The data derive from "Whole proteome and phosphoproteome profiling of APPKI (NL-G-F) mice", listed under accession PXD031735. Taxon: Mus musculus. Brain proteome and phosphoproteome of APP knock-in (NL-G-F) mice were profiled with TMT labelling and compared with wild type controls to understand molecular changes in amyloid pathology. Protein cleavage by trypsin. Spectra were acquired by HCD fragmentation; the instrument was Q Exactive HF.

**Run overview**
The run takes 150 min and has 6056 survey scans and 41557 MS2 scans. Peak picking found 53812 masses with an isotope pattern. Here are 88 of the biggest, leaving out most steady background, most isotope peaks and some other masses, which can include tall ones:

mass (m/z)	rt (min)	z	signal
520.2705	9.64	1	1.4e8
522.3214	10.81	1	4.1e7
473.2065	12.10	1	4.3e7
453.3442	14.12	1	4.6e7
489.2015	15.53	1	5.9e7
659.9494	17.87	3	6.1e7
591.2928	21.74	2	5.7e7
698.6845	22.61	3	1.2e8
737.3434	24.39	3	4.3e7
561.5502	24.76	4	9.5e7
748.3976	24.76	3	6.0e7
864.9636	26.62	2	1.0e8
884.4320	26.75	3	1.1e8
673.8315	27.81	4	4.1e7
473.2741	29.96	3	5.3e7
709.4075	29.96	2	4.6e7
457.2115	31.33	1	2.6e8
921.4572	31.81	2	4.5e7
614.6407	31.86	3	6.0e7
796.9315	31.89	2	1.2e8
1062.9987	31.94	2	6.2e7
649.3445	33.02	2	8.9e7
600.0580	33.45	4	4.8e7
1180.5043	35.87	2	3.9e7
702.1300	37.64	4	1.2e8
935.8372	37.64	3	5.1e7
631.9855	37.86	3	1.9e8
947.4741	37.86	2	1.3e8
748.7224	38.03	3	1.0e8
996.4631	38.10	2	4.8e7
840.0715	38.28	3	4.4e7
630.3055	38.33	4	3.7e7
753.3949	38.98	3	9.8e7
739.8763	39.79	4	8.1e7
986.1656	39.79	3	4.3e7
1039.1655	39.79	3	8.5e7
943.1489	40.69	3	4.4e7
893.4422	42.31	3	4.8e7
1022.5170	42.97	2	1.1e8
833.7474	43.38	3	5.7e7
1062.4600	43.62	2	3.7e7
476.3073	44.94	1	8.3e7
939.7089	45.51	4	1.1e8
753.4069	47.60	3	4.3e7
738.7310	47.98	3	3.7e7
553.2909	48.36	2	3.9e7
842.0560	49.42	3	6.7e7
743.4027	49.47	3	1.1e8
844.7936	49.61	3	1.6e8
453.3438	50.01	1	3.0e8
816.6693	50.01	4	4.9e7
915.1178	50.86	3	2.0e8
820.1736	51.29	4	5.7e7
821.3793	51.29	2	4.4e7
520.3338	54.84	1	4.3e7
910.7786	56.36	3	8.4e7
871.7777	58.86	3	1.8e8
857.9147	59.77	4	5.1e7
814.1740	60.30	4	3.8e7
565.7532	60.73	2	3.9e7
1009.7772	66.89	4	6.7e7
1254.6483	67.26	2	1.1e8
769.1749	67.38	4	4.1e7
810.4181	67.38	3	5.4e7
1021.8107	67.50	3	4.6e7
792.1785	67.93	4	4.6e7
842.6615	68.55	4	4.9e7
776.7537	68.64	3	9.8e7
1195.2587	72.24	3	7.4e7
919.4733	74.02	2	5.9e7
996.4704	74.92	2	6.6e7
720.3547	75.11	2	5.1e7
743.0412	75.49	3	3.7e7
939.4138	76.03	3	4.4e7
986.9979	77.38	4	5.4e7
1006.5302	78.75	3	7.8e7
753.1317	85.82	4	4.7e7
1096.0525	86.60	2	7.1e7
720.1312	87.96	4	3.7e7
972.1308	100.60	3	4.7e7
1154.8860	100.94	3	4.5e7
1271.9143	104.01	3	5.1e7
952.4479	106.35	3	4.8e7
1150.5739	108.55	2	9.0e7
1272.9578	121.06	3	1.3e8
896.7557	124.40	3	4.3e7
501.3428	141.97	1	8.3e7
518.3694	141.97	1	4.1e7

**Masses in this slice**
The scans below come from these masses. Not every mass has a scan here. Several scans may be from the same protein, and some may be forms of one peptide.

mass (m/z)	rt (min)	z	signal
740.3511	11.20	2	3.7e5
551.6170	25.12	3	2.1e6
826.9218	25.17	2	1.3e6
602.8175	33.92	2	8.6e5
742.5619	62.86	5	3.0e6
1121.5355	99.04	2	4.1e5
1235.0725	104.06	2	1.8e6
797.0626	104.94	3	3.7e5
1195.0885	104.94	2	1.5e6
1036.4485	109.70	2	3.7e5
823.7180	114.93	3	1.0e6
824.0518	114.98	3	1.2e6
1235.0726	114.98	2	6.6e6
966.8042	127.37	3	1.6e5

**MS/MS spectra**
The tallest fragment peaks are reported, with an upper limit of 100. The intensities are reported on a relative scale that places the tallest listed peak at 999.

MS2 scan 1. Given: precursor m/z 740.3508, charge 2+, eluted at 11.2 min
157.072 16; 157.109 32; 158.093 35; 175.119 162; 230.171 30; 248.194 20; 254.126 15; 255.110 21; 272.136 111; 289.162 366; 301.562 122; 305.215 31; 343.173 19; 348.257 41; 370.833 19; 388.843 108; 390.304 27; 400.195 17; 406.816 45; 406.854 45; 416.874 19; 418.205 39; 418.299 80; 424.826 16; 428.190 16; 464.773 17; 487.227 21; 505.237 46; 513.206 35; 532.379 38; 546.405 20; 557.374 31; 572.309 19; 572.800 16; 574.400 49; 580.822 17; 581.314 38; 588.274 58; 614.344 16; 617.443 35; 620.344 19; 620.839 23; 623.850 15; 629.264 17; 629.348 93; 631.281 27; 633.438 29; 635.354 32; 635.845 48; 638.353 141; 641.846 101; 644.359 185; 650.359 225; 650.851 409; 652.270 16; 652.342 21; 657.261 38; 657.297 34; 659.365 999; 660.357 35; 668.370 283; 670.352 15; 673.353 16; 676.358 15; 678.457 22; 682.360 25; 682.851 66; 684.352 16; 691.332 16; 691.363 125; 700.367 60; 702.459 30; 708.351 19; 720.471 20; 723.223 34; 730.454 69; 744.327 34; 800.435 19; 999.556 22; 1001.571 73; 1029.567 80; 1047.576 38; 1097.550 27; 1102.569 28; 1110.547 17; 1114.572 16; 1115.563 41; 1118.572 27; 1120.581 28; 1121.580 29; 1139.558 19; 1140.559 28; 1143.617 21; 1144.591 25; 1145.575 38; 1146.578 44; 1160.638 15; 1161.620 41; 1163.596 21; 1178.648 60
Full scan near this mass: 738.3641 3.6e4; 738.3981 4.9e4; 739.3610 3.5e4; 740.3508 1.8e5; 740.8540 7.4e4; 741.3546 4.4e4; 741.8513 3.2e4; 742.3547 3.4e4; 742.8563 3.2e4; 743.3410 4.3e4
Possible identities: {"(+304.21)-LRSS(+79.97)M(+15.99)SENR": "55%", "(+304.21)-LRS(+79.97)SM(+15.99)SENR": "45%"}
The site of the modification is ambiguous.
Protein: IQ motif and SEC7 domain-containing protein 1 (Iqsec1, Q8R0S2)
Fragment matches under the best match: 289.162 y2, 175.119 y1, 691.363 parent-98(2+), 272.136 y2-17, 418.299 b1, 730.454 b4-98, 588.274 y5-64, 574.400 b2, 505.237 y4, 418.205 y3, 158.093 y1-17, 157.109 y1-18, 305.215 tag ion, 557.374 b2-17, 633.438 a3, 390.304 a1, 487.227 y4-18, 546.405 a2, 708.351 parent-64(2+), 400.195 y3-18, 652.270 y5

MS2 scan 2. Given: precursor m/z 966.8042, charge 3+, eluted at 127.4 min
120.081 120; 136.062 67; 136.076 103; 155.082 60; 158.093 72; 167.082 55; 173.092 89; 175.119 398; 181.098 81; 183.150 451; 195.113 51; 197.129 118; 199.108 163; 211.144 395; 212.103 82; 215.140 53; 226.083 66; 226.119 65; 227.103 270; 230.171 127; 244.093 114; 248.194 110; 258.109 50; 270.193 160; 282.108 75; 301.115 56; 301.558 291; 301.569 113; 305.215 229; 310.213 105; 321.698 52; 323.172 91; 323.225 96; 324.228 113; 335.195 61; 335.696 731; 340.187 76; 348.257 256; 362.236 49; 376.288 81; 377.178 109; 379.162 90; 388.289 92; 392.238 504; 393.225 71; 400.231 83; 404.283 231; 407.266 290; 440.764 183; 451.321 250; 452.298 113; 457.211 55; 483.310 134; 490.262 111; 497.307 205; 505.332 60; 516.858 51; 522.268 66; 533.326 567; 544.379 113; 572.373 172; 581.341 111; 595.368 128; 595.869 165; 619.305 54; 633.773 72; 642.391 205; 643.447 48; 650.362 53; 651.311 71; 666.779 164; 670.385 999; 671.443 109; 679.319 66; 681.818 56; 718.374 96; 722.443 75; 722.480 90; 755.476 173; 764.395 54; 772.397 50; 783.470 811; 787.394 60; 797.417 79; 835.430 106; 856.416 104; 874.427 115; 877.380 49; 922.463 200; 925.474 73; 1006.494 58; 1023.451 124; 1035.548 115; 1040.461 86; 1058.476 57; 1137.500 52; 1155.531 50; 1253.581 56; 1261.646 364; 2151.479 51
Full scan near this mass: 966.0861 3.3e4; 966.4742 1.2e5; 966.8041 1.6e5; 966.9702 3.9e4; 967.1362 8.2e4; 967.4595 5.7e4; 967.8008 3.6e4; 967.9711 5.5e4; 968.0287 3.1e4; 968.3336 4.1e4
Possible identities: {"(+304.21)-VEHLPLLT(+79.97)IEPPSDSS(+79.97)VELSDR at M+1": "80%", "(+304.21)-VEHLPLLT(+79.97)IEPPSDS(+79.97)SVELSDR at M+1": "15%"}
The site of the modification is ambiguous.
Protein: IQ motif and SEC7 domain-containing protein 1 (Iqsec1, Q8R0S2)
Fragment matches under the best match: 670.385 b3, 783.470 b4, 335.696 b3(2+), 533.326 b2, 392.238 b4(2+), 175.119 y1, 404.283 b1, 305.215 tag ion, 642.391 a3, 497.307 b6(2+), 440.764 b5(2+), 755.476 a4, 595.869 b8-98(2+) iso1, 595.368 b8-98(2+), 874.427 y8-98, 324.228 internal LPL, 490.262 y4, 377.178 y3, 718.374 y6, 376.288 a1, 340.187 internal IEP, 158.093 y1-17, 505.332 a2, 787.394 y7-98, 619.305 y5

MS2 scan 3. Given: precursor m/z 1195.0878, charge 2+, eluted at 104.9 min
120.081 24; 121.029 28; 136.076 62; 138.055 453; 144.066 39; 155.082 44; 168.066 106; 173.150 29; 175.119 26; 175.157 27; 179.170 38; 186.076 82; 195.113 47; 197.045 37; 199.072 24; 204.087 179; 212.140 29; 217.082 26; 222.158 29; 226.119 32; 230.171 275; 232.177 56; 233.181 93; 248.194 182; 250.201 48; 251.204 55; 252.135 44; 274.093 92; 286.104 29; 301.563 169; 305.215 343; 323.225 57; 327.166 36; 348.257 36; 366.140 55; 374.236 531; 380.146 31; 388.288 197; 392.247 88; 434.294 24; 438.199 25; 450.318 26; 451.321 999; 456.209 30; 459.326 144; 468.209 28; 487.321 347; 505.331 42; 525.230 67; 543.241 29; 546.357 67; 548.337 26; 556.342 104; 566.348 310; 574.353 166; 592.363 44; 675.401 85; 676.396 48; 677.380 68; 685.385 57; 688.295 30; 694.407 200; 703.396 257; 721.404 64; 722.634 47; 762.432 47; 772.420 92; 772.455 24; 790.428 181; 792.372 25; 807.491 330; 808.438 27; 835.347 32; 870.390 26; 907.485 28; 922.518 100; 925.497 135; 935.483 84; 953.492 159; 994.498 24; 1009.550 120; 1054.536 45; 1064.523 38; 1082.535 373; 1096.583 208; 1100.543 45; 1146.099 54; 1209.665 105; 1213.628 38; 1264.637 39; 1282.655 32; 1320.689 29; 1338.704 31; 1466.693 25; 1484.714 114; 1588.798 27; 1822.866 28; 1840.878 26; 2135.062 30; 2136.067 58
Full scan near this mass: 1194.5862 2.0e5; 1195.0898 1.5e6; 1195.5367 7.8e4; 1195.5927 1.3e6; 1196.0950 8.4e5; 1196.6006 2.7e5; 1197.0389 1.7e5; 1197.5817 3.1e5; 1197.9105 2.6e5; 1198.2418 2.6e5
Possible identities: {"(+304.21)-SLSES(+79.97)YELSSDLQDK(+304.21)": "90%", "(+304.21)-SLS(+79.97)ESYELSSDLQDK(+304.21)": "5%"}
The site of the modification is ambiguous.
Protein: IQ motif and SEC7 domain-containing protein 1 (Iqsec1, Q8R0S2)
Fragment matches under the best match: 451.321 y1, 1082.535 b7-98, 487.321 b2-18, 305.215 tag ion, 807.491 y4, 566.348 y2, 703.396 b4-18, 1096.583 y7, 694.407 y3, 790.428 b5-98, 574.353 b3-18, 953.492 b6-98, 1009.550 y6, 1484.714 b11-98, 1209.665 y8, 922.518 y5, 392.247 b1, 677.380 y3-17, 721.404 b4, 136.076 Imm-Y, 1146.099 parent-98(2+), 676.396 y3-18, 592.363 b3, 505.331 b2, 1282.655 b9-98, 1338.704 y9, 1320.689 y9-18, 548.337 y2-18, 870.390 b5-18, 1840.878 b14-98, 217.082 internal SE, 199.072 internal SE-18, 434.294 y1-17

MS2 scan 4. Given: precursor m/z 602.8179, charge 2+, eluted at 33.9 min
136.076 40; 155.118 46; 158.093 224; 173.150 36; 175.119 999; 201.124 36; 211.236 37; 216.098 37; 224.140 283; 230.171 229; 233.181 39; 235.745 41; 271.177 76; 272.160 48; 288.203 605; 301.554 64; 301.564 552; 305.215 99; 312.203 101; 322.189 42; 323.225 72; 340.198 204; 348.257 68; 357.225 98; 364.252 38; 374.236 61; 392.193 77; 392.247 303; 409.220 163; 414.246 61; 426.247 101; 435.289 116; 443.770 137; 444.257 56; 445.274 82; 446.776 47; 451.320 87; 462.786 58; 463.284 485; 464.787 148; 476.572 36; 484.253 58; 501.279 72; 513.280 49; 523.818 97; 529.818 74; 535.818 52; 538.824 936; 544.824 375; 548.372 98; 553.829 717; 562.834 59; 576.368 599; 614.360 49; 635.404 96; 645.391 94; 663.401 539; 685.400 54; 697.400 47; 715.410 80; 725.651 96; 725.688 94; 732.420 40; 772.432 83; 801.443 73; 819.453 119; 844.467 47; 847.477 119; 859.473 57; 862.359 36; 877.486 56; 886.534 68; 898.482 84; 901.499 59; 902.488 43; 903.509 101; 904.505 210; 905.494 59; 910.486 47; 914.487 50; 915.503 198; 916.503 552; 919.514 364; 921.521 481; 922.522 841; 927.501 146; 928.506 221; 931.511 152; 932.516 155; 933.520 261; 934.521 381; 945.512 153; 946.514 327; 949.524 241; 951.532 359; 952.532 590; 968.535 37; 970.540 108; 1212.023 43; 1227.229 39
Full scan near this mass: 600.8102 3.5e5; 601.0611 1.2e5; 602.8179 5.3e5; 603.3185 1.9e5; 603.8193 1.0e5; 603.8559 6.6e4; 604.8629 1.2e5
Possible identities: {"(+304.21)-SALSSS(+79.97)LR": "95%"}
Protein: IQ motif and SEC7 domain-containing protein 1 (Iqsec1, Q8R0S2)
Fragment matches: 175.119 y1, 553.829 parent-98(2+), 288.203 y2, 576.368 b3, 663.401 b4, 463.284 b2, 392.247 b1, 158.093 y1-17, 819.453 b6-98, 435.289 a2, 305.215 tag ion, 357.225 y3-98, 548.372 a3, 635.404 a4, 645.391 b4-18, 445.274 b2-18, 715.410 y7-98, 271.177 y2-17, 444.257 y4-98, 272.160 internal ALS, 732.420 b5-18, 364.252 a1

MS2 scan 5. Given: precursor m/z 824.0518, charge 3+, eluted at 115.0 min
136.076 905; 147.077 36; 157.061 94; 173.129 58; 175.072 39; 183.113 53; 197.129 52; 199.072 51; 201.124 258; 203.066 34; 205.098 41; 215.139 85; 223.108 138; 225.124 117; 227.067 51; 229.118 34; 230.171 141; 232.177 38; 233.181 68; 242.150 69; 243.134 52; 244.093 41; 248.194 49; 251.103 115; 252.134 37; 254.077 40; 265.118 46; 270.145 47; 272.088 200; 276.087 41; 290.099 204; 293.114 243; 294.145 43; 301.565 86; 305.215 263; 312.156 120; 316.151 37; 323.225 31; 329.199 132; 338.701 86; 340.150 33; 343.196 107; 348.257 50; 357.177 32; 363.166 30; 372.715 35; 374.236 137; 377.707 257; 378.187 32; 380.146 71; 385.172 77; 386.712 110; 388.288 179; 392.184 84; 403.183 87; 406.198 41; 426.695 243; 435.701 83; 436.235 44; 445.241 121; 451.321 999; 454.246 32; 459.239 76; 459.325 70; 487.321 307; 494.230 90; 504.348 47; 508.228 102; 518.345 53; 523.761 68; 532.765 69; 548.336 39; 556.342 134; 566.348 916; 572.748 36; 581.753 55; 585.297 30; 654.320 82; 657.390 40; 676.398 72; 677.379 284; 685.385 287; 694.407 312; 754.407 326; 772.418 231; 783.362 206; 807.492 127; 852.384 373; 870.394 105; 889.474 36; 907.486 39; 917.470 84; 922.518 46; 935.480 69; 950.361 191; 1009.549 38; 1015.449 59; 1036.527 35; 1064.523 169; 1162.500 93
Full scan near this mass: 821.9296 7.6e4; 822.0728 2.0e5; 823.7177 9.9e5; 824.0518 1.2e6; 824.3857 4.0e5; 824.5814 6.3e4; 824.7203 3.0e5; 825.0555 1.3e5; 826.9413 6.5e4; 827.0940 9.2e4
Possible identities: {"(+304.21)-S(+79.97)LS(+79.97)ESYELSSDLQDK(+304.21) at M+1": "99%"}
Protein: IQ motif and SEC7 domain-containing protein 1 (Iqsec1, Q8R0S2)
Fragment matches: 451.321 y1, 566.348 y2, 136.076 Imm-Y, 694.407 y3, 487.321 b2-98, 677.379 y3-17, 305.215 tag ion, 783.362 b4-98, 290.099 internal SSD, 272.088 internal SSD-18, 950.361 b5-18, 807.492 y4, 870.394 b5-98, 1162.500 b7-98, 403.183 internal LSSD, 338.701 y3-18(2+), 654.320 b3-98, 676.398 y3-18, 380.146 internal ESY, 922.518 y5, 406.198 internal YEL, 548.336 y2-18, 1009.549 y6, 316.151 internal SDL, 357.177 internal DLQ, 585.297 b2

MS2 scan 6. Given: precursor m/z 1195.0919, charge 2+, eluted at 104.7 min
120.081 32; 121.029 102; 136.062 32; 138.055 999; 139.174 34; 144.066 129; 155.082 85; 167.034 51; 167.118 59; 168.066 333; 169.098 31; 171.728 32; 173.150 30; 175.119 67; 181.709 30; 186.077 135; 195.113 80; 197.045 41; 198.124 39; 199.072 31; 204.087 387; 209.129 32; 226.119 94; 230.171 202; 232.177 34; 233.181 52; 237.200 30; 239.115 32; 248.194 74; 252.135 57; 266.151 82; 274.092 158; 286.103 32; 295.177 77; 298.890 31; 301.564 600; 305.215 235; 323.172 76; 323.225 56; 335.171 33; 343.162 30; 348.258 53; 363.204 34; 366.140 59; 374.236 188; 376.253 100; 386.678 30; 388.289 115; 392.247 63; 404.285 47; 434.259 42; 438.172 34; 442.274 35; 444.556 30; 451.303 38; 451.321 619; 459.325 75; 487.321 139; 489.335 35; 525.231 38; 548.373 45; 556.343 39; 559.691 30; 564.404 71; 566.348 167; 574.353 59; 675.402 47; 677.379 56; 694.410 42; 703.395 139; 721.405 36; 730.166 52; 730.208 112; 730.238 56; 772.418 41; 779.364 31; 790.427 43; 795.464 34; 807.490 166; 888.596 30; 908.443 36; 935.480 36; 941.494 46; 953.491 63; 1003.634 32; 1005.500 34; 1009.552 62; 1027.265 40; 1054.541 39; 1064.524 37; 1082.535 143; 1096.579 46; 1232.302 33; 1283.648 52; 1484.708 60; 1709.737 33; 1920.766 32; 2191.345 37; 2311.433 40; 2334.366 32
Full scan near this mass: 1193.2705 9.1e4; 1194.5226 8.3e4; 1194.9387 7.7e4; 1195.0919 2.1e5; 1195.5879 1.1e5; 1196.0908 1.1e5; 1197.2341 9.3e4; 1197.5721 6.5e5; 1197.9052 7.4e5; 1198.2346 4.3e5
The same precursor as scan 3 and at about the same time. Recurring here: that scan's b1, b4, y1, y2, y3, y4, y6 and y7.
Possible identities: {"(+304.21)-SLSES(+79.97)YELSSDLQDK(+304.21)": "65%", "(+304.21)-S(+79.97)LSESYELSSDLQDK(+304.21)": "15%", "(+304.21)-SLS(+79.97)ESYELSSDLQDK(+304.21)": "15%"}
The site of the modification is ambiguous.
Protein: IQ motif and SEC7 domain-containing protein 1 (Iqsec1, Q8R0S2)
Fragment matches under the best match: 451.321 y1, 305.215 tag ion, 566.348 y2, 807.490 y4, 1082.535 b7-98, 703.395 b4-18, 487.321 b2-18, 953.491 b6-98, 392.247 b1, 1009.552 y6, 1484.708 b11-98, 574.353 b3-18, 677.379 y3-17, 1096.579 y7, 790.427 b5-98, 694.410 y3, 721.405 b4

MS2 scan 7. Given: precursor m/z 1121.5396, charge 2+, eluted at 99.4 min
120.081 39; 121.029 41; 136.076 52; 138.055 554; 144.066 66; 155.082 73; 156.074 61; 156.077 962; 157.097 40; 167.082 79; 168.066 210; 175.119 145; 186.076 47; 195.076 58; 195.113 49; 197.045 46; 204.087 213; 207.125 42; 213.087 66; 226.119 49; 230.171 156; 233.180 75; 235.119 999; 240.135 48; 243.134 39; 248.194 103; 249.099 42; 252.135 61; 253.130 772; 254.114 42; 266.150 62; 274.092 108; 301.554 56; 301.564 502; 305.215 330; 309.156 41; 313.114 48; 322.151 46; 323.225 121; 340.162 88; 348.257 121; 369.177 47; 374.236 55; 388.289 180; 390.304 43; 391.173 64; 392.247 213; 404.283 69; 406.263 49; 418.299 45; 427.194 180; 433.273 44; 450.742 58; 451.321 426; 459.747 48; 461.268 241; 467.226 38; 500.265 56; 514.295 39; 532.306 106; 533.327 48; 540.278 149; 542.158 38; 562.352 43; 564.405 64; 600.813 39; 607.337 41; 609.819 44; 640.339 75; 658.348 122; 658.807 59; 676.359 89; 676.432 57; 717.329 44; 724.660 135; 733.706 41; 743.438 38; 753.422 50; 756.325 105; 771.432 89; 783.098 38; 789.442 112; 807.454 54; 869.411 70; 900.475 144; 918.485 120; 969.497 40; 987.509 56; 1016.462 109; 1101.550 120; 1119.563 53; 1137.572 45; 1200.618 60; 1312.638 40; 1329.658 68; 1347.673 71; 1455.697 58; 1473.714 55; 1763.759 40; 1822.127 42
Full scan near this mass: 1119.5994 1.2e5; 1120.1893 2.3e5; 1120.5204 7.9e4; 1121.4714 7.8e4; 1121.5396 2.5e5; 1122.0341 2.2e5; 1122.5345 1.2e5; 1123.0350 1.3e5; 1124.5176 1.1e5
Possible identities: {"(+304.21)-SS(+79.97)AGSLESNVEGSIISSPH": "45%", "(+304.21)-SSAGS(+79.97)LESNVEGSIISSPH": "30%", "(+304.21)-S(+79.97)SAGSLESNVEGSIISSPH": "20%"}
The site of the modification is ambiguous.
Protein: a variant or close relative of IQ motif and SEC7 domain-containing protein 1 (Iqsec1, Q8R0S2)
Fragment matches under the best match: 235.119 y2-18, 156.077 y1, 253.130 y2, 305.215 tag ion, 461.268 b2-98, 392.247 b1, 427.194 y4, 540.278 y5, 918.485 b7-98, 789.442 b6-98, 1016.462 b7, 532.306 b3-98, 756.325 b5-18, 676.359 b5-98, 340.162 y3, 1347.673 b11-98, 869.411 b6-18, 1119.563 b9-98, 322.151 y3-18

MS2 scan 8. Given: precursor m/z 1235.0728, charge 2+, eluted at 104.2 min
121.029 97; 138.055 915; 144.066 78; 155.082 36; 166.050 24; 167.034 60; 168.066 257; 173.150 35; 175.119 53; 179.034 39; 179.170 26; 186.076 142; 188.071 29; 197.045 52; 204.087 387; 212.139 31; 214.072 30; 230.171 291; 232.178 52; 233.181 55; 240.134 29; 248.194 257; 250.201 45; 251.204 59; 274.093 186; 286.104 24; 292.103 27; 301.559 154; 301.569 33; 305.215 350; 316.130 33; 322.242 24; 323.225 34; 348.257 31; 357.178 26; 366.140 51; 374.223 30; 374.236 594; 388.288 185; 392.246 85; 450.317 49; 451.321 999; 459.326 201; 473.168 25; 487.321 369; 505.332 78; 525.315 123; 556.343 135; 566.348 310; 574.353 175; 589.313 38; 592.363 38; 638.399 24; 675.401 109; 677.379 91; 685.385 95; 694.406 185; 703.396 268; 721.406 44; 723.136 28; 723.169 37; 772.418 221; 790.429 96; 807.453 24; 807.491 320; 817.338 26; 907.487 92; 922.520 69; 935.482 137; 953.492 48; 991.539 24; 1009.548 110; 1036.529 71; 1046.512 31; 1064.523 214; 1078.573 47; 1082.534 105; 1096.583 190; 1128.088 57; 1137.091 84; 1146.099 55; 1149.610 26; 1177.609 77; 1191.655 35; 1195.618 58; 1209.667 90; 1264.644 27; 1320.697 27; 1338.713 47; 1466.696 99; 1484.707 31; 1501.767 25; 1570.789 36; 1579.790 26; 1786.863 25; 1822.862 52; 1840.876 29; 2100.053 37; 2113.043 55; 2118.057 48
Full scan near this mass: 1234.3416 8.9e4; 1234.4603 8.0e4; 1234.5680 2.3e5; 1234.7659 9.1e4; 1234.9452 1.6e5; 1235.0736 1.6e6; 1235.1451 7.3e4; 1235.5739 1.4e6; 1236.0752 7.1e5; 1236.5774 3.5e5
Relative to scan 3, the neutral mass is about 79.97 Da heavier. Shared peaks include that scan's b3, b4, y1, y2, y3, y4, y5 and y6.
Possible identities: {"(+304.21)-SLSES(+79.97)YELS(+79.97)SDLQDK(+304.21)": "70%", "(+304.21)-SLSES(+79.97)Y(+79.97)ELSSDLQDK(+304.21)": "15%", "(+304.21)-SLSES(+79.97)YELSS(+79.97)DLQDK(+304.21)": "5%"}
The site of the modification is ambiguous.
Protein: IQ motif and SEC7 domain-containing protein 1 (Iqsec1, Q8R0S2)
Fragment matches under the best match: 451.321 y1, 487.321 b2-18, 305.215 tag ion, 807.491 y4, 566.348 y2, 703.396 b4-18, 694.406 y3, 574.353 b3-18, 1009.548 y6, 1082.534 b7-98, 790.429 b5-98, 677.379 y3-17, 392.246 b1, 505.332 b2, 922.520 y5, 1195.618 b8-98, 953.492 b6-98, 1078.573 y7-98, 721.406 b4, 592.363 b3, 1191.655 y8-98, 1320.697 y9-98, 357.178 internal DLQ, 991.539 y6-18

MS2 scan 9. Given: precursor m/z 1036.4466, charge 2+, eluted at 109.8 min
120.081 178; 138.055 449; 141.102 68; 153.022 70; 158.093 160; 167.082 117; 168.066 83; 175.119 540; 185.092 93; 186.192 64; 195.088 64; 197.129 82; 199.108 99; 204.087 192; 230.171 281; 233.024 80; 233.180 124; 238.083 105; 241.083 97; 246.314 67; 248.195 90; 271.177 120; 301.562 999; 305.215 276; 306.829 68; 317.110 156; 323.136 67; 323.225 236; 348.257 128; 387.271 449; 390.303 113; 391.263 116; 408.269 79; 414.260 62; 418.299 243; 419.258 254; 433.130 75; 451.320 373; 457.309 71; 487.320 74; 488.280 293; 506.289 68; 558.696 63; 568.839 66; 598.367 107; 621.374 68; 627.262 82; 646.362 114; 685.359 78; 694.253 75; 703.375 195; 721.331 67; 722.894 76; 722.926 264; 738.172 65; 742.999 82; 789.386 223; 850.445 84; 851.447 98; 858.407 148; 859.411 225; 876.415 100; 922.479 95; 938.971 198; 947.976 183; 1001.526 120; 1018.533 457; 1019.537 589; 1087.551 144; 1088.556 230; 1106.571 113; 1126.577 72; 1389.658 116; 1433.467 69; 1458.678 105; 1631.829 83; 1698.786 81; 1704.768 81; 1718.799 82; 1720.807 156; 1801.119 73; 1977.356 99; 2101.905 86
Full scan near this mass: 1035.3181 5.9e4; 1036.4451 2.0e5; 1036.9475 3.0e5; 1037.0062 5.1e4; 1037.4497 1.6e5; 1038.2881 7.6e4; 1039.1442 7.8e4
Possible identities: {"(+304.21)-NS(+79.97)WDS(+79.97)PAFSNDVIR": "99%"}
Protein: IQ motif and SEC7 domain-containing protein 1 (Iqsec1, Q8R0S2)
Fragment matches: 175.119 y1, 1018.533 y9, 387.271 y3, 488.280 b2-98, 305.215 tag ion, 419.258 b1, 789.386 b4-98, 703.375 y6, 120.081 Imm-F, 158.093 y1-17, 317.110 internal SND, 1087.551 y10-98, 271.177 y2-17, 391.263 a1, 850.445 y7, 685.359 y6-18

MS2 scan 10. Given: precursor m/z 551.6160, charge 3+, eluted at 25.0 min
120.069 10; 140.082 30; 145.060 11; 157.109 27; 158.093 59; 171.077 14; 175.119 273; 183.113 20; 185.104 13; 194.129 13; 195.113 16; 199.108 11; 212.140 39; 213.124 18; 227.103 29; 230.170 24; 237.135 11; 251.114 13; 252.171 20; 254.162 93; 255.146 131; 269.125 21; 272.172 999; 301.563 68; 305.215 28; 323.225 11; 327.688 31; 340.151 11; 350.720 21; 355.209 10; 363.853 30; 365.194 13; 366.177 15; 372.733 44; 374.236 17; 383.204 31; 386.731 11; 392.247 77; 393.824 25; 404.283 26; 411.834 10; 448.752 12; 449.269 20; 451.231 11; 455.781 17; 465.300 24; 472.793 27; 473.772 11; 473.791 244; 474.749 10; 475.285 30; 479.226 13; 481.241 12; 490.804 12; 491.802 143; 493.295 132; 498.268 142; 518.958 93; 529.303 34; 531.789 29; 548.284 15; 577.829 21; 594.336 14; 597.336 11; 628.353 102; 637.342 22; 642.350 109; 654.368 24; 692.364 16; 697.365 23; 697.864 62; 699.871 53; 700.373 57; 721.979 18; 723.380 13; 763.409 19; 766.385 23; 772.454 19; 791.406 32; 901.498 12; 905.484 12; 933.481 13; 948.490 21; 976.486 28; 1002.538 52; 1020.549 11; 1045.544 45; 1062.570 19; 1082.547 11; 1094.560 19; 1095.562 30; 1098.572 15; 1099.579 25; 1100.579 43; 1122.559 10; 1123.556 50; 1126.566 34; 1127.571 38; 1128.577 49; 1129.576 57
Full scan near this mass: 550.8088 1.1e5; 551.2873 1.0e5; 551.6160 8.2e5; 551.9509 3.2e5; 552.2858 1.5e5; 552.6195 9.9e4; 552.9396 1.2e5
Possible identities: {"(+304.21)-STPS(+79.97)LERPEPR": "99%"}
Protein: IQ motif and SEC7 domain-containing protein 1 (Iqsec1, Q8R0S2)
Fragment matches: 272.172 y2, 175.119 y1, 498.268 y4, 493.295 b2, 255.146 y2-17, 642.350 b9-98(2+), 254.162 y2-18, 518.958 parent-98(3+), 392.247 b1, 158.093 y1-17, 529.303 b7-98(2+), 383.204 y3-18, 327.688 y5(2+), 475.285 b2-18, 531.789 y9-98(2+), 227.103 internal PE, 305.215 tag ion, 157.109 y1-18, 654.368 y5, 465.300 a2, 766.385 y6-17, 637.342 y5-17, 577.829 b8-98(2+), 1062.570 y9-98, 772.454 b5-98, 481.241 y4-17, 901.498 b6-98, 448.752 y7(2+), 199.108 internal TP

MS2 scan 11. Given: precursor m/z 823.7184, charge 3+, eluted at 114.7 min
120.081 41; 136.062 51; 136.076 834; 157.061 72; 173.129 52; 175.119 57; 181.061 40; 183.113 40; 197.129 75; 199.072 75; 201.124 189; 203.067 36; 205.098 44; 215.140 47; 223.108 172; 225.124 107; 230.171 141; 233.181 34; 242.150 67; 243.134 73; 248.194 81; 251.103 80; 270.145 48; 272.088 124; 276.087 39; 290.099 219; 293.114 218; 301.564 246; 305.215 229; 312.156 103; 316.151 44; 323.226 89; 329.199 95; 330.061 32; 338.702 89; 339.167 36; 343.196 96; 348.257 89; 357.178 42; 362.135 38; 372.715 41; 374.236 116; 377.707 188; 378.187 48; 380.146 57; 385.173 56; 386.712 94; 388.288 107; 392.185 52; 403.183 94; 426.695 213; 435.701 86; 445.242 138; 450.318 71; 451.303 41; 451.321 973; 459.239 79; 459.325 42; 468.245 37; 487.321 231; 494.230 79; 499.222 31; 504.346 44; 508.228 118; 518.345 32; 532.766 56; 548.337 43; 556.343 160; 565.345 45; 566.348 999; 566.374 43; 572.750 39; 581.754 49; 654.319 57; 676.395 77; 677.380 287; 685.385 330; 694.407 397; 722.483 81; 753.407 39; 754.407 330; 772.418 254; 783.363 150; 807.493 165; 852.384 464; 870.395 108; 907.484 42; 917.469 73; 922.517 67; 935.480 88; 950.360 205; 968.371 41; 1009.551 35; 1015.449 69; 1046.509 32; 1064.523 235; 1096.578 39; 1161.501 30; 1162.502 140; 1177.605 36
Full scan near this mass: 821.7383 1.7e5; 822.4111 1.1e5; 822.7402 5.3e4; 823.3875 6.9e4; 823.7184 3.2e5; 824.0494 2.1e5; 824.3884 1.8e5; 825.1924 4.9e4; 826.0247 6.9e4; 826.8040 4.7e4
Against scan 3, this peptide measures about 79.97 Da heavier. Shared peaks include that scan's y1, y2, y3, y4, y5, y6 and y7.
Possible identities: {"(+304.21)-S(+79.97)LS(+79.97)ESYELSSDLQDK(+304.21)": "99%"}
Protein: IQ motif and SEC7 domain-containing protein 1 (Iqsec1, Q8R0S2)
Fragment matches: 566.348 y2, 451.321 y1, 136.076 Imm-Y, 694.407 y3, 677.380 y3-17, 487.321 b2-98, 305.215 tag ion, 290.099 internal SSD, 950.360 b5-18, 807.493 y4, 783.363 b4-98, 1162.502 b7-98, 272.088 internal SSD-18, 870.395 b5-98, 403.183 internal LSSD, 338.702 y3-18(2+), 676.395 y3-18, 922.517 y5, 380.146 internal ESY, 654.319 b3-98, 316.151 internal SDL, 548.337 y2-18, 357.178 internal DLQ, 968.371 b5, 1096.578 y7, 362.135 internal ESY-18, 1009.551 y6

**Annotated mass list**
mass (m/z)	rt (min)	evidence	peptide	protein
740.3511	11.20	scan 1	(+304.21)-LRSS(+79.97)M(+15.99)SENR (site uncertain)	Iqsec1
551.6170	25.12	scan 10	(+304.21)-STPS(+79.97)LERPEPR	Iqsec1
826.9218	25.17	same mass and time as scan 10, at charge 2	(+304.21)-STPS(+79.97)LERPEPR	Iqsec1
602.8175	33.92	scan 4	(+304.21)-SALSSS(+79.97)LR	Iqsec1
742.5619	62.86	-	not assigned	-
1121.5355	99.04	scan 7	(+304.21)-SS(+79.97)AGSLESNVEGSIISSPH (site uncertain)	a variant or close relative of Iqsec1
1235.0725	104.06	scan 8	(+304.21)-SLSES(+79.97)YELS(+79.97)SDLQDK(+304.21) (site uncertain)	Iqsec1
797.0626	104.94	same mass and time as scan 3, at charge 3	(+304.21)-SLSES(+79.97)YELSSDLQDK(+304.21) (site uncertain)	Iqsec1
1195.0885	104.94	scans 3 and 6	(+304.21)-SLSES(+79.97)YELSSDLQDK(+304.21) (site uncertain)	Iqsec1
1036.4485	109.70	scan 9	(+304.21)-NS(+79.97)WDS(+79.97)PAFSNDVIR	Iqsec1
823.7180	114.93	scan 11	(+304.21)-S(+79.97)LS(+79.97)ESYELSSDLQDK(+304.21)	Iqsec1
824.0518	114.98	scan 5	(+304.21)-S(+79.97)LS(+79.97)ESYELSSDLQDK(+304.21) at M+1	Iqsec1
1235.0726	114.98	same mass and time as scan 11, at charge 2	(+304.21)-S(+79.97)LS(+79.97)ESYELSSDLQDK(+304.21)	Iqsec1
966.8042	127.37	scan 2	(+304.21)-VEHLPLLT(+79.97)IEPPSDSS(+79.97)VELSDR at M+1 (site uncertain)	Iqsec1

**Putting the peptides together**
- Scans 1, 2, 3, 4, 5, 6, 7, 8, 9, 10 and 11: 7 peptides of IQ motif and SEC7 domain-containing protein 1 (Iqsec1, Q8R0S2) or of its close relatives.